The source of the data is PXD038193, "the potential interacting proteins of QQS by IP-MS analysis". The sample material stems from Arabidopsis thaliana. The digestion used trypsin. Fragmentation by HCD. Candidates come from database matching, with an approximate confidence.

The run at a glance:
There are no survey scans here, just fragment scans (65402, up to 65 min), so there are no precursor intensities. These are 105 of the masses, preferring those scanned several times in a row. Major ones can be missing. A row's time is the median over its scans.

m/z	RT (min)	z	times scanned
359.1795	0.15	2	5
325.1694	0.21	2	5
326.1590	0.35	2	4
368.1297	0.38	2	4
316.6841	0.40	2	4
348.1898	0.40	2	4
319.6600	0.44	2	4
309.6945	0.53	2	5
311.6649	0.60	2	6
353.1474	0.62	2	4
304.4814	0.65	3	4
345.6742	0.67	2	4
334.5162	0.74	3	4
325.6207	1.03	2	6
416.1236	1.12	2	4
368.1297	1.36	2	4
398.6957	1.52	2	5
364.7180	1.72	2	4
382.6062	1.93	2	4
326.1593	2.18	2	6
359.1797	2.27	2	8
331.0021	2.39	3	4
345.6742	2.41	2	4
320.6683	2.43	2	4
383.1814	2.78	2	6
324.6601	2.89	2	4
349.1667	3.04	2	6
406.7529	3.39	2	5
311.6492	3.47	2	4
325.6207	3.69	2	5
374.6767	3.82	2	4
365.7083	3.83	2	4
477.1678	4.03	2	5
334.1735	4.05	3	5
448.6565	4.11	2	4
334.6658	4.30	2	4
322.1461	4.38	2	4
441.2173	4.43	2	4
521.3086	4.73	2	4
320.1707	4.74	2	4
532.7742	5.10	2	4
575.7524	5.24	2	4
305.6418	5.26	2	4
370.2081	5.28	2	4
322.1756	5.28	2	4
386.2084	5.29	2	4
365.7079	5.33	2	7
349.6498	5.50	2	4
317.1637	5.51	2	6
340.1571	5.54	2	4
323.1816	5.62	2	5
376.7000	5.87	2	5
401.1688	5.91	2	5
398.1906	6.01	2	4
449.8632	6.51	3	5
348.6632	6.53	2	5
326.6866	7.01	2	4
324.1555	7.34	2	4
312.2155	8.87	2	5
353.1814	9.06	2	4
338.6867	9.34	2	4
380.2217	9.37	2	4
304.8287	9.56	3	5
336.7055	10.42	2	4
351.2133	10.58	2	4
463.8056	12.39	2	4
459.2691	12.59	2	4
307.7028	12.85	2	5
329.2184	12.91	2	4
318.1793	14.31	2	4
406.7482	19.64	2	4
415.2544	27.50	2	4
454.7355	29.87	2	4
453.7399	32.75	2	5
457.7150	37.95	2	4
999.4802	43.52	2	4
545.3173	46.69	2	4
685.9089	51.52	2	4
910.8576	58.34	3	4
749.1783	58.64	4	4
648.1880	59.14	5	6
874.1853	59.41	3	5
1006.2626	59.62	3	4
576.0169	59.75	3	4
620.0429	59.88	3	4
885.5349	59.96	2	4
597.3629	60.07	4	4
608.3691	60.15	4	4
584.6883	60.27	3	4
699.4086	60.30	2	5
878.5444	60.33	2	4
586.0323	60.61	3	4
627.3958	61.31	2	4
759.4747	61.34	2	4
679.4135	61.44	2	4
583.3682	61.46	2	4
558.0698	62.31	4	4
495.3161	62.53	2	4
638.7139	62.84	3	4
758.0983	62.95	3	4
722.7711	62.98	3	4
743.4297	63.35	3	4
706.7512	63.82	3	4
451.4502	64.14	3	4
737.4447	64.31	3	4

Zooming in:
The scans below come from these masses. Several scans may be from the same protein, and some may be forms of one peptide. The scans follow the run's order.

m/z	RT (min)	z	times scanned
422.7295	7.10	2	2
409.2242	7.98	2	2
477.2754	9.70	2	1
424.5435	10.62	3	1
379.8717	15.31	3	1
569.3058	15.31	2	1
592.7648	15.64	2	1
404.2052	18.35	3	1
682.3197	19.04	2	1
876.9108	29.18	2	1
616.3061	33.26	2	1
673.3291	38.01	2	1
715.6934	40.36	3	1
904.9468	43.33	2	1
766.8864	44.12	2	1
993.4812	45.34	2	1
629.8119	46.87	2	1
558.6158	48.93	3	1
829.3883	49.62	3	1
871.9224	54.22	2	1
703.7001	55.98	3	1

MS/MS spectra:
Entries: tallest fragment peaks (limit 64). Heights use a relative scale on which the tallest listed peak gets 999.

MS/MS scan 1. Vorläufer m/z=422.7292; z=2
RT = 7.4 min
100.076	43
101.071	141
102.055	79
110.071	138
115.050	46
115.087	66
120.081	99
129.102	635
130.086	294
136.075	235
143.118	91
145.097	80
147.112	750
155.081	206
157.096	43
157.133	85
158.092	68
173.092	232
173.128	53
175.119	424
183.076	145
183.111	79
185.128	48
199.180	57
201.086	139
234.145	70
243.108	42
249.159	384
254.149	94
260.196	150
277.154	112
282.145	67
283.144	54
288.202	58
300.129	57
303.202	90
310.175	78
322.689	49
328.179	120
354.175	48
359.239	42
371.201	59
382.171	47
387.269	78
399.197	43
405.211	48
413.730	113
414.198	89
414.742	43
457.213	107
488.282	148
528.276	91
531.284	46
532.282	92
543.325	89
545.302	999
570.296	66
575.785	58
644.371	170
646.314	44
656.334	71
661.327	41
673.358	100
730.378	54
Candidate: EAVGGQGVK
Certainty: almost certain
Protein: Acyl-coenzyme A oxidase 3, peroxisomal (ACX3, P0CZ23)
Assigned peaks: {"147.112": "y1+", "303.202": "y3+", "488.282": "y5+", "545.302": "y6+", "644.371": "y7+", "322.689": "y7++", "201.086": "b2+", "414.198": "b5+", "129.102": "y1-H2O+", "130.086": "y1-NH3+", "528.276": "y6-NH3+", "183.076": "b2-H2O+", "282.145": "b3-H2O+", "102.055": "a1+", "173.092": "a2+", "115.050": "internal GG", "157.096": "internal VG", "243.108": "internal GGQ", "300.129": "internal GGQG", "101.071": "imm. Q"}

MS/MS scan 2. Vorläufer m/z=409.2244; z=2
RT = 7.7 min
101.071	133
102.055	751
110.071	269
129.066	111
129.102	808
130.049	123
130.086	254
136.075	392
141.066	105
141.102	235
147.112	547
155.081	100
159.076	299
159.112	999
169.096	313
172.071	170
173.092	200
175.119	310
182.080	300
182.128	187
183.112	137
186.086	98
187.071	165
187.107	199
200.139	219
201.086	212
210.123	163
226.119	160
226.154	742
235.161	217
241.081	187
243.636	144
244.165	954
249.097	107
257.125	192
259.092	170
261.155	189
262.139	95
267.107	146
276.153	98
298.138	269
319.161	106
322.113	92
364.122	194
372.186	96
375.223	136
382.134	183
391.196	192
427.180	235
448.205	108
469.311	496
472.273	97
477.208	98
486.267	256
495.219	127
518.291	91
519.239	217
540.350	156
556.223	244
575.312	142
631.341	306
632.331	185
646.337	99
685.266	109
Candidate: SVNAAVEK
Certainty: highly likely
Protein: At1g69250 (F23O10.17, Q9LDI9)
Assigned peaks: {"147.112": "y1+", "276.153": "y2+", "375.223": "y3+", "631.341": "y6+", "187.107": "b2+", "372.186": "b4+", "129.102": "y1-H2O+", "130.086": "y1-NH3+", "169.096": "b2-H2O+", "159.112": "a2+", "102.055": "imm. E"}

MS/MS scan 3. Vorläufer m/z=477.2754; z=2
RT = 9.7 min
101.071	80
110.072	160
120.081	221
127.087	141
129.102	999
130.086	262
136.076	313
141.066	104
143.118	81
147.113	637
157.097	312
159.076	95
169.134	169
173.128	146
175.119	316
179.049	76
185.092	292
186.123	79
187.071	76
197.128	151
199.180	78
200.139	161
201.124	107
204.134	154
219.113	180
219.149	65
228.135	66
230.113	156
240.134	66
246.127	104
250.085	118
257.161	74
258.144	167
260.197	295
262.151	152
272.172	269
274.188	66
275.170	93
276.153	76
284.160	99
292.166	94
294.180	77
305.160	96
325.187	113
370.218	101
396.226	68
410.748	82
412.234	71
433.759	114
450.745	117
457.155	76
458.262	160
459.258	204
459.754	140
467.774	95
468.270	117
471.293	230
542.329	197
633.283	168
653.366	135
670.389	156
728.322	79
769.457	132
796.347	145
Candidate: SPVQAPVQK
Certainty: almost certain
Protein: At1g69250 (F23O10.17, Q9LDI9)
Assigned peaks: {"147.113": "y1+", "275.170": "y2+", "471.293": "y4+", "542.329": "y5+", "670.389": "y6+", "769.457": "y7+", "433.759": "y8++", "185.092": "b2+", "284.160": "b3+", "129.102": "y1-H2O+", "130.086": "y1-NH3+", "257.161": "y2-H2O+", "258.144": "y2-NH3+", "653.366": "y6-NH3+", "157.097": "a2+", "468.270": "p-H2O++", "325.187": "internal PVQ", "396.226": "internal PVQA", "101.071": "imm. Q"}

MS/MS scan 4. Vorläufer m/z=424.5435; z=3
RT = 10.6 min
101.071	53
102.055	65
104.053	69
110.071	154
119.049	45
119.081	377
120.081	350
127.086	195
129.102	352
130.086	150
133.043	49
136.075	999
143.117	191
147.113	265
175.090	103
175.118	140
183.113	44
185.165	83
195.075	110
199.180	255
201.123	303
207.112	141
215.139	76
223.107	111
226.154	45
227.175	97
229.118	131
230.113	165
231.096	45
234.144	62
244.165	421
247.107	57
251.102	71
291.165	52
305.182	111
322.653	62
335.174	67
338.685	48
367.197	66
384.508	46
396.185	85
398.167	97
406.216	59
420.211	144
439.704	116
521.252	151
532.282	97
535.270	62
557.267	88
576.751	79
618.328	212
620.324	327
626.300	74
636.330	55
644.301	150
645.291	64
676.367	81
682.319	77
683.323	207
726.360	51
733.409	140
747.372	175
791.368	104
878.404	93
Candidate: AMTELGHGSNVR
Certainty: more likely than not
Protein: Acyl-coenzyme A oxidase 3, peroxisomal (ACX3, P0CZ23), if the peptide is right
Assigned peaks: {"175.118": "y1+", "532.282": "y5+", "335.174": "y6++", "726.360": "y7+", "535.270": "y10++", "175.090": "a2+", "102.055": "imm. E", "104.053": "imm. M", "110.071": "imm. H"}

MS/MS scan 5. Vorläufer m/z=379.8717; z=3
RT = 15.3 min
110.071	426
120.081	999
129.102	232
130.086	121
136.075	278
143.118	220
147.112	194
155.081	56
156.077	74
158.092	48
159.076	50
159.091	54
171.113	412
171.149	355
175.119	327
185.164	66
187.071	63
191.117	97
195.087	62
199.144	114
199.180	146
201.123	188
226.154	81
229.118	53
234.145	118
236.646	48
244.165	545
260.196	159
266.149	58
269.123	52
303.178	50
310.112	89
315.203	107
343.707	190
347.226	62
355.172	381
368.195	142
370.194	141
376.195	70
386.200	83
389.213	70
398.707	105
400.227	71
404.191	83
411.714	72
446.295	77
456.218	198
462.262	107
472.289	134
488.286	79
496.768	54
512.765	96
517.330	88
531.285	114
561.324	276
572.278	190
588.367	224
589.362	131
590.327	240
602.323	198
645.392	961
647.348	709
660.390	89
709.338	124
Candidate: LLDGHNVVDR
Certainty: almost certain
Protein: Acyl-coenzyme A oxidase 3, peroxisomal (ACX3, P0CZ23)
Assigned peaks: {"175.119": "y1+", "389.213": "y3+", "488.286": "y4+", "602.323": "y5+", "370.194": "y6++", "398.707": "y7++", "456.218": "y8++", "512.765": "y9++", "158.092": "y1-NH3+", "199.180": "a2+", "110.071": "imm. H"}

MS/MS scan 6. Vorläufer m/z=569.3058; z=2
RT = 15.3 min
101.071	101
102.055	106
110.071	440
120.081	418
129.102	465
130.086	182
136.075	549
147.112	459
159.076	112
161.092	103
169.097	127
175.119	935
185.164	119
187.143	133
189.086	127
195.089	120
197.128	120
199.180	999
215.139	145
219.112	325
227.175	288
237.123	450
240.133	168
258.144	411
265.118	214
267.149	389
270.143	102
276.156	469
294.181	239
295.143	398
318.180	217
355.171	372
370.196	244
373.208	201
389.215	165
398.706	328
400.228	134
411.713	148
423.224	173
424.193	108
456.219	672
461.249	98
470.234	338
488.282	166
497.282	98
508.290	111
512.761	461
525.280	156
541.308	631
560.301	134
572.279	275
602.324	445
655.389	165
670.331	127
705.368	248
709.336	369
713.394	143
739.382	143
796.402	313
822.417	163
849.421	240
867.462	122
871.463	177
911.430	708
The same neutral mass as scan 5, at another charge and at about the same time. Shared peaks include that scan's y1+, y3+, y4+, y5+, y6++, y7++, y8++ and y9++.
Candidate: LLDGHNVVDR
Certainty: almost certain
Protein: Acyl-coenzyme A oxidase 3, peroxisomal (ACX3, P0CZ23)
Assigned peaks: {"175.119": "y1+", "389.215": "y3+", "488.282": "y4+", "602.324": "y5+", "739.382": "y6+", "370.196": "y6++", "796.402": "y7+", "398.706": "y7++", "911.430": "y8+", "456.219": "y8++", "512.761": "y9++", "227.175": "b2+", "199.180": "a2+", "560.301": "p-H2O++", "110.071": "imm. H"}

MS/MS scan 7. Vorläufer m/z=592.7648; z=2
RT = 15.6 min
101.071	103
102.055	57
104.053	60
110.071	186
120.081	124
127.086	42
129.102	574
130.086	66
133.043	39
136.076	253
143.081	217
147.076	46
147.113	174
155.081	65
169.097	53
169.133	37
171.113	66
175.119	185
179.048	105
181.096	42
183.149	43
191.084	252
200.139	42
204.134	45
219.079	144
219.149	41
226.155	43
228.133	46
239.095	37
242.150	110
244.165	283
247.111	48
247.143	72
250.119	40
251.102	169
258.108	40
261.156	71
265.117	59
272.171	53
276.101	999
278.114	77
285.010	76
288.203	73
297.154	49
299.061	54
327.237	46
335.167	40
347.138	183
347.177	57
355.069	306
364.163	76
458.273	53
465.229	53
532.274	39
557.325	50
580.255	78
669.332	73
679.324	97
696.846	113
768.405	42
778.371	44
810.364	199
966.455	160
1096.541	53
Candidate: SMGVMVDSSSGK
Certainty: highly likely
Protein: Calcium-transporting ATPase 4, endoplasmic reticulum-type (ECA4, Q9XES1)
Assigned peaks: {"147.113": "y1+", "204.134": "y2+", "465.229": "y5+", "580.255": "y6+", "679.324": "y7+", "810.364": "y8+", "966.455": "y10+", "219.079": "b2+", "276.101": "b3+", "129.102": "y1-H2O+", "130.086": "y1-NH3+", "191.084": "a2+", "104.053": "imm. M"}

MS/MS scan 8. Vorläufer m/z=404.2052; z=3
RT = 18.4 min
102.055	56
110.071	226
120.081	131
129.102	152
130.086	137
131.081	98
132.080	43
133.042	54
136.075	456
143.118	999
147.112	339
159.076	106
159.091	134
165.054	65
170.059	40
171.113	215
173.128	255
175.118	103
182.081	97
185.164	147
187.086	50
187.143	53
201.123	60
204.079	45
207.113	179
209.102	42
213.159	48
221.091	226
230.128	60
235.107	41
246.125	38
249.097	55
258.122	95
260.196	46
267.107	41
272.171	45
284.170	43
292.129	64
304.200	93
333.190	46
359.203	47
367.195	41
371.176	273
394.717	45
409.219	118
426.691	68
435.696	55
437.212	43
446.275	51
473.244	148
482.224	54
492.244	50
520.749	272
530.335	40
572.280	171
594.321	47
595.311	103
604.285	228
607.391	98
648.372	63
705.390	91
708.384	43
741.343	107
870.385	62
Candidate: GLGLEHMNSPR
Certainty: almost certain
Protein: Acyl-coenzyme A oxidase 3, peroxisomal (ACX3, P0CZ23) (or a close relative)
Assigned peaks: {"175.118": "y1+", "272.171": "y2+", "359.203": "y3+", "473.244": "y4+", "604.285": "y5+", "741.343": "y6+", "371.176": "y6++", "870.385": "y7+", "435.696": "y7++", "492.244": "y8++", "520.749": "y9++", "171.113": "b2+", "426.691": "y7-H2O++", "143.118": "a2+", "437.212": "internal GLEH", "102.055": "imm. E", "110.071": "imm. H"}

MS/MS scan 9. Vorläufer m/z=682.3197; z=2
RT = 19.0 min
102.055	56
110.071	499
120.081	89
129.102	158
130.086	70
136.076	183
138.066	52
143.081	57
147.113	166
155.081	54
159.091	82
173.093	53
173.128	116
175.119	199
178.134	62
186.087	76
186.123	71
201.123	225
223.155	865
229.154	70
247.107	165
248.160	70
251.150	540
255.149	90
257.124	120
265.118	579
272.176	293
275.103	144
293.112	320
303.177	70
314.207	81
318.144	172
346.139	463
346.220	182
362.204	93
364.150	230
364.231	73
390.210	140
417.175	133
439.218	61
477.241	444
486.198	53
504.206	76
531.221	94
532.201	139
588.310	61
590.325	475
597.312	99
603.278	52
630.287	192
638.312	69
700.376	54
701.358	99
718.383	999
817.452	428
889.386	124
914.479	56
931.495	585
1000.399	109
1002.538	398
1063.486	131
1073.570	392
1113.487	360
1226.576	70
Candidate: HILSC(cam)DFENTK
Certainty: almost certain
Protein: At1g69250 (F23O10.17, Q9LDI9)
Assigned peaks: {"147.113": "y1+", "248.160": "y2+", "362.204": "y3+", "638.312": "y5+", "1000.399": "y8+", "1113.487": "y9+", "1226.576": "y10+", "251.150": "b2+", "364.231": "b3+", "129.102": "y1-H2O+", "130.086": "y1-NH3+", "346.220": "b3-H2O+", "223.155": "a2+", "314.207": "internal ILS", "102.055": "imm. E", "110.071": "imm. H", "120.081": "imm. F"}

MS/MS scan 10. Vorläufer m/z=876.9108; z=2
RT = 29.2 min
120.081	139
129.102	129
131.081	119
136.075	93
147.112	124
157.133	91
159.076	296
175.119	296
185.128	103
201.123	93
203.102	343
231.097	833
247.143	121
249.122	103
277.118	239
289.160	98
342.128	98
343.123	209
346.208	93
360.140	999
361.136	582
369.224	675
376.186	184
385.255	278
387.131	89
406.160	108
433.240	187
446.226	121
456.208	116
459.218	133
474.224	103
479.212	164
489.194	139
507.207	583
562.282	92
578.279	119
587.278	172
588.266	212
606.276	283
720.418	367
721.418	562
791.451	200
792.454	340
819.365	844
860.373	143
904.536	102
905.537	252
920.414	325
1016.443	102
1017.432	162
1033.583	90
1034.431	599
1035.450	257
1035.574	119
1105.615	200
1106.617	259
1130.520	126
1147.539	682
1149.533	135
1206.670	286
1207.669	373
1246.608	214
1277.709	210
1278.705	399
Candidate: TEEFVINTPC(cam)ESAQK
Certainty: almost certain
Protein: Acyl-coenzyme A oxidase 3, peroxisomal (ACX3, P0CZ23) (or a close relative)
Assigned peaks: {"147.112": "y1+", "346.208": "y3+", "433.240": "y4+", "562.282": "y5+", "819.365": "y7+", "920.414": "y8+", "1147.539": "y10+", "1246.608": "y11+", "231.097": "b2+", "360.140": "b3+", "507.207": "b4+", "606.276": "b5+", "129.102": "y1-H2O+", "1016.443": "y9-H2O+", "1017.432": "y9-NH3+", "1130.520": "y10-NH3+", "342.128": "b3-H2O+", "489.194": "b4-H2O+", "588.266": "b5-H2O+", "203.102": "a2+", "479.212": "a4+", "578.279": "a5+", "247.143": "internal FV", "249.122": "internal EF-CO", "277.118": "internal EF", "376.186": "internal EFV", "387.131": "internal PC(cam)E", "406.160": "internal EEF", "120.081": "imm. F"}
Probable second peptide in the scan: SASDIATAELAPTHPIR, charge 2, m/z 875.46; its peaks: b2+ 159.076, y1+ 175.119, b4+ 361.136, y3+ 385.255, y6+ 720.418, y7+ 791.451, y8+ 904.536, y9+ 1033.583

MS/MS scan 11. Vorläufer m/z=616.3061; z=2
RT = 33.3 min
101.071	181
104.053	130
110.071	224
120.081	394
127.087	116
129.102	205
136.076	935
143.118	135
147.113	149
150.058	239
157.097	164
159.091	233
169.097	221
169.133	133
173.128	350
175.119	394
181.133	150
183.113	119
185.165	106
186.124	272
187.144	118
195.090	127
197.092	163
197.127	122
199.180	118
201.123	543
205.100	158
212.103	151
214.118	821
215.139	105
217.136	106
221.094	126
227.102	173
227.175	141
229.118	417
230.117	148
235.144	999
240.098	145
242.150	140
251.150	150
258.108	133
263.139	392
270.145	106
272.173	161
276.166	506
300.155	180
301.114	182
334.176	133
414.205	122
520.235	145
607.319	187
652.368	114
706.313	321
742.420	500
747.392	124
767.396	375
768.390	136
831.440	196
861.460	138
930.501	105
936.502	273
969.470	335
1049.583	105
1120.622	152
Candidate: YVAMN(deam)GITSFK
Certainty: more likely than not
Protein: Histidine--tRNA ligase, cytoplasmic (At3g02760, F4IYF8), if the peptide is right
Assigned peaks: {"147.113": "y1+", "652.368": "y6+", "767.396": "y7+", "969.470": "y9+", "263.139": "b2+", "334.176": "b3+", "129.102": "y1-H2O+", "235.144": "a2+", "104.053": "imm. M", "120.081": "imm. F", "136.076": "imm. Y"}

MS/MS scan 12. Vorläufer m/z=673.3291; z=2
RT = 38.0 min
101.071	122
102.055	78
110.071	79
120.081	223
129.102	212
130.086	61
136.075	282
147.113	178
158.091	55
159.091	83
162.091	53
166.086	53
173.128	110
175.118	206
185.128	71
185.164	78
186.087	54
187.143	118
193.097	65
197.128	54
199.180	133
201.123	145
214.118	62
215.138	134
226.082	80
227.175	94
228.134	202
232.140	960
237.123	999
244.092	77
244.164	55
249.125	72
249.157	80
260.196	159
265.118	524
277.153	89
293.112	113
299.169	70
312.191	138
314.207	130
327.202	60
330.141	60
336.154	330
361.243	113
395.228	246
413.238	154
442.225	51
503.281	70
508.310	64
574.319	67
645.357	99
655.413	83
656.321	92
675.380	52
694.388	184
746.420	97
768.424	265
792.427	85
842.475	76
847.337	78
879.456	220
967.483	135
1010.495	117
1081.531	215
Candidate: TYAMSFAANELK
Certainty: almost certain
Protein: Acyl-coenzyme A oxidase 3, peroxisomal (ACX3, P0CZ23)
Assigned peaks: {"147.113": "y1+", "260.196": "y2+", "503.281": "y4+", "574.319": "y5+", "645.357": "y6+", "792.427": "y7+", "879.456": "y8+", "1010.495": "y9+", "1081.531": "y10+", "265.118": "b2+", "336.154": "b3+", "129.102": "y1-H2O+", "130.086": "y1-NH3+", "237.123": "a2+", "102.055": "imm. E", "120.081": "imm. F", "136.075": "imm. Y"}

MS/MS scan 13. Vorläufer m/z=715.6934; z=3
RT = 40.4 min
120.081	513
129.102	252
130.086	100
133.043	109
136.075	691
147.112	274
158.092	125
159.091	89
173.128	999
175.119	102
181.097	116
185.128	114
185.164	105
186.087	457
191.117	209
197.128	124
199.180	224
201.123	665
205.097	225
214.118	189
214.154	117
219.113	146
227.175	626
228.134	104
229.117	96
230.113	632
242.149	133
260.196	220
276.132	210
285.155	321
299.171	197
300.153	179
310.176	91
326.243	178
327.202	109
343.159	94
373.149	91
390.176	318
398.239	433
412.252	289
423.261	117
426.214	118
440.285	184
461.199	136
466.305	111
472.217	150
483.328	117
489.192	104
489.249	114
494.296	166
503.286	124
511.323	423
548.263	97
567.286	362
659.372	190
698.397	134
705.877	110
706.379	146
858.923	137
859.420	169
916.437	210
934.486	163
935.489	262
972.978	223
Candidate: SLLDSGDGNGDKDVIGVAGDLK
Certainty: highly likely
Protein: Histidine--tRNA ligase, cytoplasmic (At3g02760, F4IYF8)
Assigned peaks: {"147.112": "y1+", "260.196": "y2+", "503.286": "y5+", "659.372": "y7+", "858.923": "y18++", "916.437": "y19++", "972.978": "y20++", "201.123": "b2+", "129.102": "y1-H2O+", "130.086": "y1-NH3+", "173.128": "a2+", "228.134": "internal GVA", "285.155": "internal GVAG", "343.159": "internal VAGD", "859.420": "y18++ iso1"}

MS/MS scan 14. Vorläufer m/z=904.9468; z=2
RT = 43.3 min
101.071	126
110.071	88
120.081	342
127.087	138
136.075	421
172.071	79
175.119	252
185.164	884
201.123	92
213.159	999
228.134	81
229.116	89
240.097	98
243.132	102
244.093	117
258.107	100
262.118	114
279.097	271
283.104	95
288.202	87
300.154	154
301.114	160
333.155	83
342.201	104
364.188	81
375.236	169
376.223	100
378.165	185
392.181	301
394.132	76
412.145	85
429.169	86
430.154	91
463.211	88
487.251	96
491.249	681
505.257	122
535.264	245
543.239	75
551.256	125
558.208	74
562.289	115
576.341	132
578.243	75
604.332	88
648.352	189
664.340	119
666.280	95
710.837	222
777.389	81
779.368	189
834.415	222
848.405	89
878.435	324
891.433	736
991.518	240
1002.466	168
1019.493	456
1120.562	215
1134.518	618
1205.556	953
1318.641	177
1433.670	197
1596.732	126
Candidate: LVYDIADQGGELC(cam)SLR
Certainty: almost certain
Protein: Histidine--tRNA ligase, cytoplasmic (At3g02760, F4IYF8)
Assigned peaks: {"175.119": "y1+", "288.202": "y2+", "375.236": "y3+", "535.264": "y4+", "648.352": "y5+", "777.389": "y6+", "834.415": "y7+", "891.433": "y8+", "1019.493": "y9+", "1134.518": "y10+", "1205.556": "y11+", "1318.641": "y12+", "1433.670": "y13+", "1596.732": "y14+", "848.405": "y15++", "213.159": "b2+", "376.223": "b3+", "491.249": "b4+", "604.332": "b5+", "1002.466": "y9-NH3+", "185.164": "a2+", "576.341": "a5+", "201.123": "internal SL", "229.116": "internal DI", "243.132": "internal EL", "244.093": "internal DQ", "279.097": "internal YD", "300.154": "internal DIA", "301.114": "internal DQG", "378.165": "internal VYD", "392.181": "internal YDI", "101.071": "imm. Q", "136.075": "imm. Y"}

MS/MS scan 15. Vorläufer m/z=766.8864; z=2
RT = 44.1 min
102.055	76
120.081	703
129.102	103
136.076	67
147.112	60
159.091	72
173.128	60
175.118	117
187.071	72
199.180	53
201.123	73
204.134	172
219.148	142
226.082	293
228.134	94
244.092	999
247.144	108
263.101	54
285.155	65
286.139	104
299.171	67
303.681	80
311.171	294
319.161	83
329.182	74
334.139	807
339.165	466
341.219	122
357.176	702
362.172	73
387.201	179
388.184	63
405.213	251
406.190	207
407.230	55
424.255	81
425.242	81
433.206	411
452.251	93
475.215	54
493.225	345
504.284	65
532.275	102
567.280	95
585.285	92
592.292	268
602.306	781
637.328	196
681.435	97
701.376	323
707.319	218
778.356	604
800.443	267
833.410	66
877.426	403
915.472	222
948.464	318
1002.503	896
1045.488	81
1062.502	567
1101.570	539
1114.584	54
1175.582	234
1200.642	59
Candidate: ENLLNAVADVSSDGK isolated at M+1
Certainty: almost certain
Protein: Acyl-coenzyme A oxidase 3, peroxisomal (ACX3, P0CZ23)
Assigned peaks: {"147.112": "y1+", "204.134": "y2+", "319.161": "y3+", "406.190": "y4+", "493.225": "y5+", "592.292": "y6+", "707.319": "y7+", "778.356": "y8+", "877.426": "y9+", "948.464": "y10+", "1062.502": "y11+", "1175.582": "y12+", "244.092": "b2+", "357.176": "b3+", "129.102": "y1-H2O+", "388.184": "y4-H2O+", "475.215": "y5-H2O+", "226.082": "b2-H2O+", "339.165": "b3-H2O+", "452.251": "b4-H2O+", "567.280": "b5-NH3+", "637.328": "b6-H2O+", "102.055": "a1+", "329.182": "a3+", "187.071": "internal AD", "228.134": "internal NL", "285.155": "internal NAV", "286.139": "internal VAD", "299.171": "internal LNA", "341.219": "internal NLL"}

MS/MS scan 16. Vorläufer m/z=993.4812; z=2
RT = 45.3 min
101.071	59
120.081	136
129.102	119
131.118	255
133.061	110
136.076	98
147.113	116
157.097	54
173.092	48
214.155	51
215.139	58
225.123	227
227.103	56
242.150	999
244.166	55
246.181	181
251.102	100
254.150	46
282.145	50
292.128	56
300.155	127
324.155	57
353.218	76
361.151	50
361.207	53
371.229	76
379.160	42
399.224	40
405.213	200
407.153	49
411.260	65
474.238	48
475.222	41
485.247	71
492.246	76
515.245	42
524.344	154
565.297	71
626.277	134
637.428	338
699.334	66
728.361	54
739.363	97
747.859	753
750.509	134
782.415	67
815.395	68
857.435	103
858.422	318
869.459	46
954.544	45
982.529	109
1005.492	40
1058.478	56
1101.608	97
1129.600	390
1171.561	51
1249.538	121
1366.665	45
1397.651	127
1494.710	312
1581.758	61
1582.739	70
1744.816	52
Candidate: LQYSPPELNESYGFDVK
Certainty: almost certain
Protein: Acyl-coenzyme A oxidase 3, peroxisomal (ACX3, P0CZ23)
Assigned peaks: {"147.113": "y1+", "246.181": "y2+", "361.207": "y3+", "565.297": "y5+", "728.361": "y6+", "1058.478": "y9+", "1397.651": "y12+", "699.334": "y12++", "1494.710": "y13+", "747.859": "y13++", "1744.816": "y15+", "242.150": "b2+", "405.213": "b3+", "492.246": "b4+", "815.395": "b7+", "1171.561": "b10+", "129.102": "y1-H2O+", "225.123": "b2-NH3+", "474.238": "b4-H2O+", "475.222": "b4-NH3+", "214.155": "a2+", "227.103": "internal PE", "251.102": "internal YS", "282.145": "internal SPP", "292.128": "internal QY", "324.155": "internal PPE", "361.151": "internal QYS-H2O", "379.160": "internal QYS", "101.071": "imm. Q", "120.081": "imm. F", "136.076": "imm. Y"}

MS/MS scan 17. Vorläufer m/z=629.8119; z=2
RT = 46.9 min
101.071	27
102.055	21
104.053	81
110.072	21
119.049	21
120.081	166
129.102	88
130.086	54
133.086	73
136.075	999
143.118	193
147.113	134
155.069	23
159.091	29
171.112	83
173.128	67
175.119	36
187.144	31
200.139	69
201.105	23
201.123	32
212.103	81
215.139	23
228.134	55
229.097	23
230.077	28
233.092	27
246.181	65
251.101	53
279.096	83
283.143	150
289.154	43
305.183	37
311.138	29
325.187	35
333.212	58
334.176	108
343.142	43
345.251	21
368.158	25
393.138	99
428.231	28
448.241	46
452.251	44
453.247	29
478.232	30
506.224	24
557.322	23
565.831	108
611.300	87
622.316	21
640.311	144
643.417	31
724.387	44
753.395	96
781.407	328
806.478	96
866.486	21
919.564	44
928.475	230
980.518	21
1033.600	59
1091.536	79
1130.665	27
Candidate: YDNLIGMFGTK
Certainty: almost certain
Protein: Histidine--tRNA ligase, cytoplasmic (At3g02760, F4IYF8)
Assigned peaks: {"147.113": "y1+", "305.183": "y3+", "452.251": "y4+", "640.311": "y6+", "753.395": "y7+", "866.486": "y8+", "980.518": "y9+", "279.096": "b2+", "393.138": "b3+", "506.224": "b4+", "129.102": "y1-H2O+", "130.086": "y1-NH3+", "283.143": "y5-H2O++", "251.101": "a2+", "478.232": "a4+", "143.118": "internal IG-CO", "171.112": "internal IG", "200.139": "internal NL-CO", "228.134": "internal NL", "230.077": "internal DN", "104.053": "imm. M", "120.081": "imm. F", "136.075": "imm. Y"}

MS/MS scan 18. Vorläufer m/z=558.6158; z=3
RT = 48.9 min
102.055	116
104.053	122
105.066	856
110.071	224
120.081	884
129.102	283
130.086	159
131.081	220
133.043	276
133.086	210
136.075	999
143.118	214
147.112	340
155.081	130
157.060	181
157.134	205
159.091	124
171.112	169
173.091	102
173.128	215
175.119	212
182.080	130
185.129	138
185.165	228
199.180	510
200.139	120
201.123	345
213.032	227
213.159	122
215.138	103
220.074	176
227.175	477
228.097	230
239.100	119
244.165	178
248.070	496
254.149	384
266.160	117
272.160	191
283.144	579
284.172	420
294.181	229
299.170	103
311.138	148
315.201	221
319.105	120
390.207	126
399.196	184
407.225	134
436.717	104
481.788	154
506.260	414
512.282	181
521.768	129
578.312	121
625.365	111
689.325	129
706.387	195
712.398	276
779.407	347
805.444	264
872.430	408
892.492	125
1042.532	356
Candidate: SC(cam)ASLIGIC(cam)SIIDHK
Certainty: almost certain
Protein: Histidine--tRNA ligase, cytoplasmic (At3g02760, F4IYF8)
Assigned peaks: {"147.112": "y1+", "284.172": "y2+", "399.196": "y3+", "512.282": "y4+", "625.365": "y5+", "712.398": "y6+", "872.430": "y7+", "436.717": "y7++", "1042.532": "y9+", "521.768": "y9++", "578.312": "y10++", "248.070": "b2+", "319.105": "b3+", "689.325": "b7+", "129.102": "y1-H2O+", "130.086": "y1-NH3+", "266.160": "y2-H2O+", "220.074": "a2+", "254.149": "internal ASL-H2O", "272.160": "internal ASL", "110.071": "imm. H", "133.043": "imm. C(cam)"}

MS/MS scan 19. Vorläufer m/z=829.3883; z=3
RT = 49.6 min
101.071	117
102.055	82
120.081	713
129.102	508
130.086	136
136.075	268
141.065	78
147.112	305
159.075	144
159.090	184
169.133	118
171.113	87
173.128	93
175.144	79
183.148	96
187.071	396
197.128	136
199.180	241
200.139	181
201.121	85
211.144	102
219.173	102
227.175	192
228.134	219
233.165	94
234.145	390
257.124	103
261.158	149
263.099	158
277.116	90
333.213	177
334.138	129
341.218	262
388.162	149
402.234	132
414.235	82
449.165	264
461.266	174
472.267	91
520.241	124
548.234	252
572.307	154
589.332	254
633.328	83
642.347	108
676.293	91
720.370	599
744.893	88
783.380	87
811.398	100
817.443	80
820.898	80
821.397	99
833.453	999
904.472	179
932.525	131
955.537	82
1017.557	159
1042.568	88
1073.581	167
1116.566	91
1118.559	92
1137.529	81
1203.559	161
Candidate: GEFDVQTTFEGDNNVLMQQVSK
Certainty: almost certain
Protein: Acyl-coenzyme A oxidase 3, peroxisomal (ACX3, P0CZ23)
Assigned peaks: {"147.112": "y1+", "234.145": "y2+", "333.213": "y3+", "461.266": "y4+", "589.332": "y5+", "720.370": "y6+", "833.453": "y7+", "932.525": "y8+", "187.071": "b2+", "334.138": "b3+", "449.165": "b4+", "548.234": "b5+", "676.293": "b6+", "129.102": "y1-H2O+", "130.086": "y1-NH3+", "572.307": "y5-NH3+", "159.075": "a2+", "520.241": "a5+", "200.139": "internal VQ-CO", "228.134": "internal VQ", "257.124": "internal QQ", "277.116": "internal EF", "388.162": "internal MQQ", "101.071": "imm. Q", "102.055": "imm. E", "120.081": "imm. F"}

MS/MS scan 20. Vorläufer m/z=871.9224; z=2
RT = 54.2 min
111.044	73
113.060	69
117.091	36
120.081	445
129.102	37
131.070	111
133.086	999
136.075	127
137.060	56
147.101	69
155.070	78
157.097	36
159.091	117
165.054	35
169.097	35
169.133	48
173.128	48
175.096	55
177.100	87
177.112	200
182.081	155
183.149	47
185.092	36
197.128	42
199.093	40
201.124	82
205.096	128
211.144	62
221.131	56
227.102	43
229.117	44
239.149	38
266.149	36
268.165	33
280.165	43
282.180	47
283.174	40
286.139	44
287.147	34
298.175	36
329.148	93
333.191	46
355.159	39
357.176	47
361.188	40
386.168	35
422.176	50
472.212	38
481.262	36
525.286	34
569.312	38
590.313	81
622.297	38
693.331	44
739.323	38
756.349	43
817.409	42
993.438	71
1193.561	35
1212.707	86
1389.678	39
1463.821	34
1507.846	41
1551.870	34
Candidate: DLGADNGLIGQFGVGFY
Certainty: highly likely
Protein: Heat shock protein 90-5, chloroplastic (HSP90-5, Q9SIF2)
Assigned peaks: {"182.081": "y1+", "329.148": "y2+", "386.168": "y3+", "229.117": "b2+", "286.139": "b3+", "357.176": "b4+", "756.349": "b8+", "739.323": "b8-NH3+", "201.124": "a2+", "361.188": "internal FGVG", "120.081": "imm. F", "136.075": "imm. Y"}

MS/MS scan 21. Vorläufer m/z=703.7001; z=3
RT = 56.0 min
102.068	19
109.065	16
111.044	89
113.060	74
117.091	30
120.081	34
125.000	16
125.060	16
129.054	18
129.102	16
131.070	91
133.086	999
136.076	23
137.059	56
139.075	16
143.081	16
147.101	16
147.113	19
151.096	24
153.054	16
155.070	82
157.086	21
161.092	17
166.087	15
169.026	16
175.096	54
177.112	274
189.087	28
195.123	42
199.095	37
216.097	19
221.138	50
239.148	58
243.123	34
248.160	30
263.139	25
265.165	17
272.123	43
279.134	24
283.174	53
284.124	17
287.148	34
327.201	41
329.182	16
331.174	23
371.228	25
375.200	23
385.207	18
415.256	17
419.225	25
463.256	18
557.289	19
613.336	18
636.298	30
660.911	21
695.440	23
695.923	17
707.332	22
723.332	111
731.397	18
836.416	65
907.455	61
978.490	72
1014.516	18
Candidate: STTLSQIVDSVAALSC(cam)EVTK
Certainty: highly likely
Protein: Histidine--tRNA ligase, cytoplasmic (At3g02760, F4IYF8)
Assigned peaks: {"147.113": "y1+", "248.160": "y2+", "636.298": "y5+", "723.332": "y6+", "836.416": "y7+", "907.455": "y8+", "978.490": "y9+", "189.087": "b2+", "731.397": "b7+", "129.102": "y1-H2O+", "272.123": "b3-H2O+", "385.207": "b4-H2O+", "1014.516": "b10-H2O+", "161.092": "a2+"}

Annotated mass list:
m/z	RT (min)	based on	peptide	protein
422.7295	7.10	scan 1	EAVGGQGVK	ACX3
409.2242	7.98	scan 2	SVNAAVEK	F23O10.17
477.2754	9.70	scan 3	SPVQAPVQK	F23O10.17
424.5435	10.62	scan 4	AMTELGHGSNVR (uncertain)	ACX3, if the peptide is right
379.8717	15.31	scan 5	LLDGHNVVDR	ACX3
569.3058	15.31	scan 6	LLDGHNVVDR	ACX3
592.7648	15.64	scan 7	SMGVMVDSSSGK	ECA4
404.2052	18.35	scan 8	GLGLEHMNSPR	ACX3 (or a close relative)
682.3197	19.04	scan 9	HILSC(cam)DFENTK	F23O10.17
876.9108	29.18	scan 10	TEEFVINTPC(cam)ESAQK	ACX3 (or a close relative)
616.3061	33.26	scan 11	YVAMN(deam)GITSFK (uncertain)	At3g02760, if the peptide is right
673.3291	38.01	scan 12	TYAMSFAANELK	ACX3
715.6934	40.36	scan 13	SLLDSGDGNGDKDVIGVAGDLK	At3g02760
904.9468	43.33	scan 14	LVYDIADQGGELC(cam)SLR	At3g02760
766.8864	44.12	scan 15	ENLLNAVADVSSDGK isolated at M+1	ACX3
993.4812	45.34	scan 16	LQYSPPELNESYGFDVK	ACX3
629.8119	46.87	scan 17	YDNLIGMFGTK	At3g02760
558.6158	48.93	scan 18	SC(cam)ASLIGIC(cam)SIIDHK	At3g02760
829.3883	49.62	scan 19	GEFDVQTTFEGDNNVLMQQVSK	ACX3
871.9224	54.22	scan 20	DLGADNGLIGQFGVGFY	HSP90-5
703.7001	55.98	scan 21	STTLSQIVDSVAALSC(cam)EVTK	At3g02760

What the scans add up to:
- Scans 1, 5, 6, 8, 10, 12, 15, 16 and 19: 8 peptides of Acyl-coenzyme A oxidase 3, peroxisomal (ACX3, P0CZ23). These scans cover residues 35-51, 56-65, 210-224, 299-313, 392-403, 441-449, 459-480 and 498-508 of its 675 residues. 2 of the peptides could also come from a close relative. Scan 4 may belong here too.
- Scans 2, 3 and 9: 3 peptides of At1g69250 (F23O10.17, Q9LDI9). These scans cover residues 63-73, 173-180 and 236-244 of its 427 residues.
- Scans 13, 14, 17, 18 and 21: 5 peptides of Histidine--tRNA ligase, cytoplasmic (At3g02760, F4IYF8). These scans cover residues 127-161, 168-189, 503-518 and 744-754 of its 883 residues. Scan 11 may belong here too.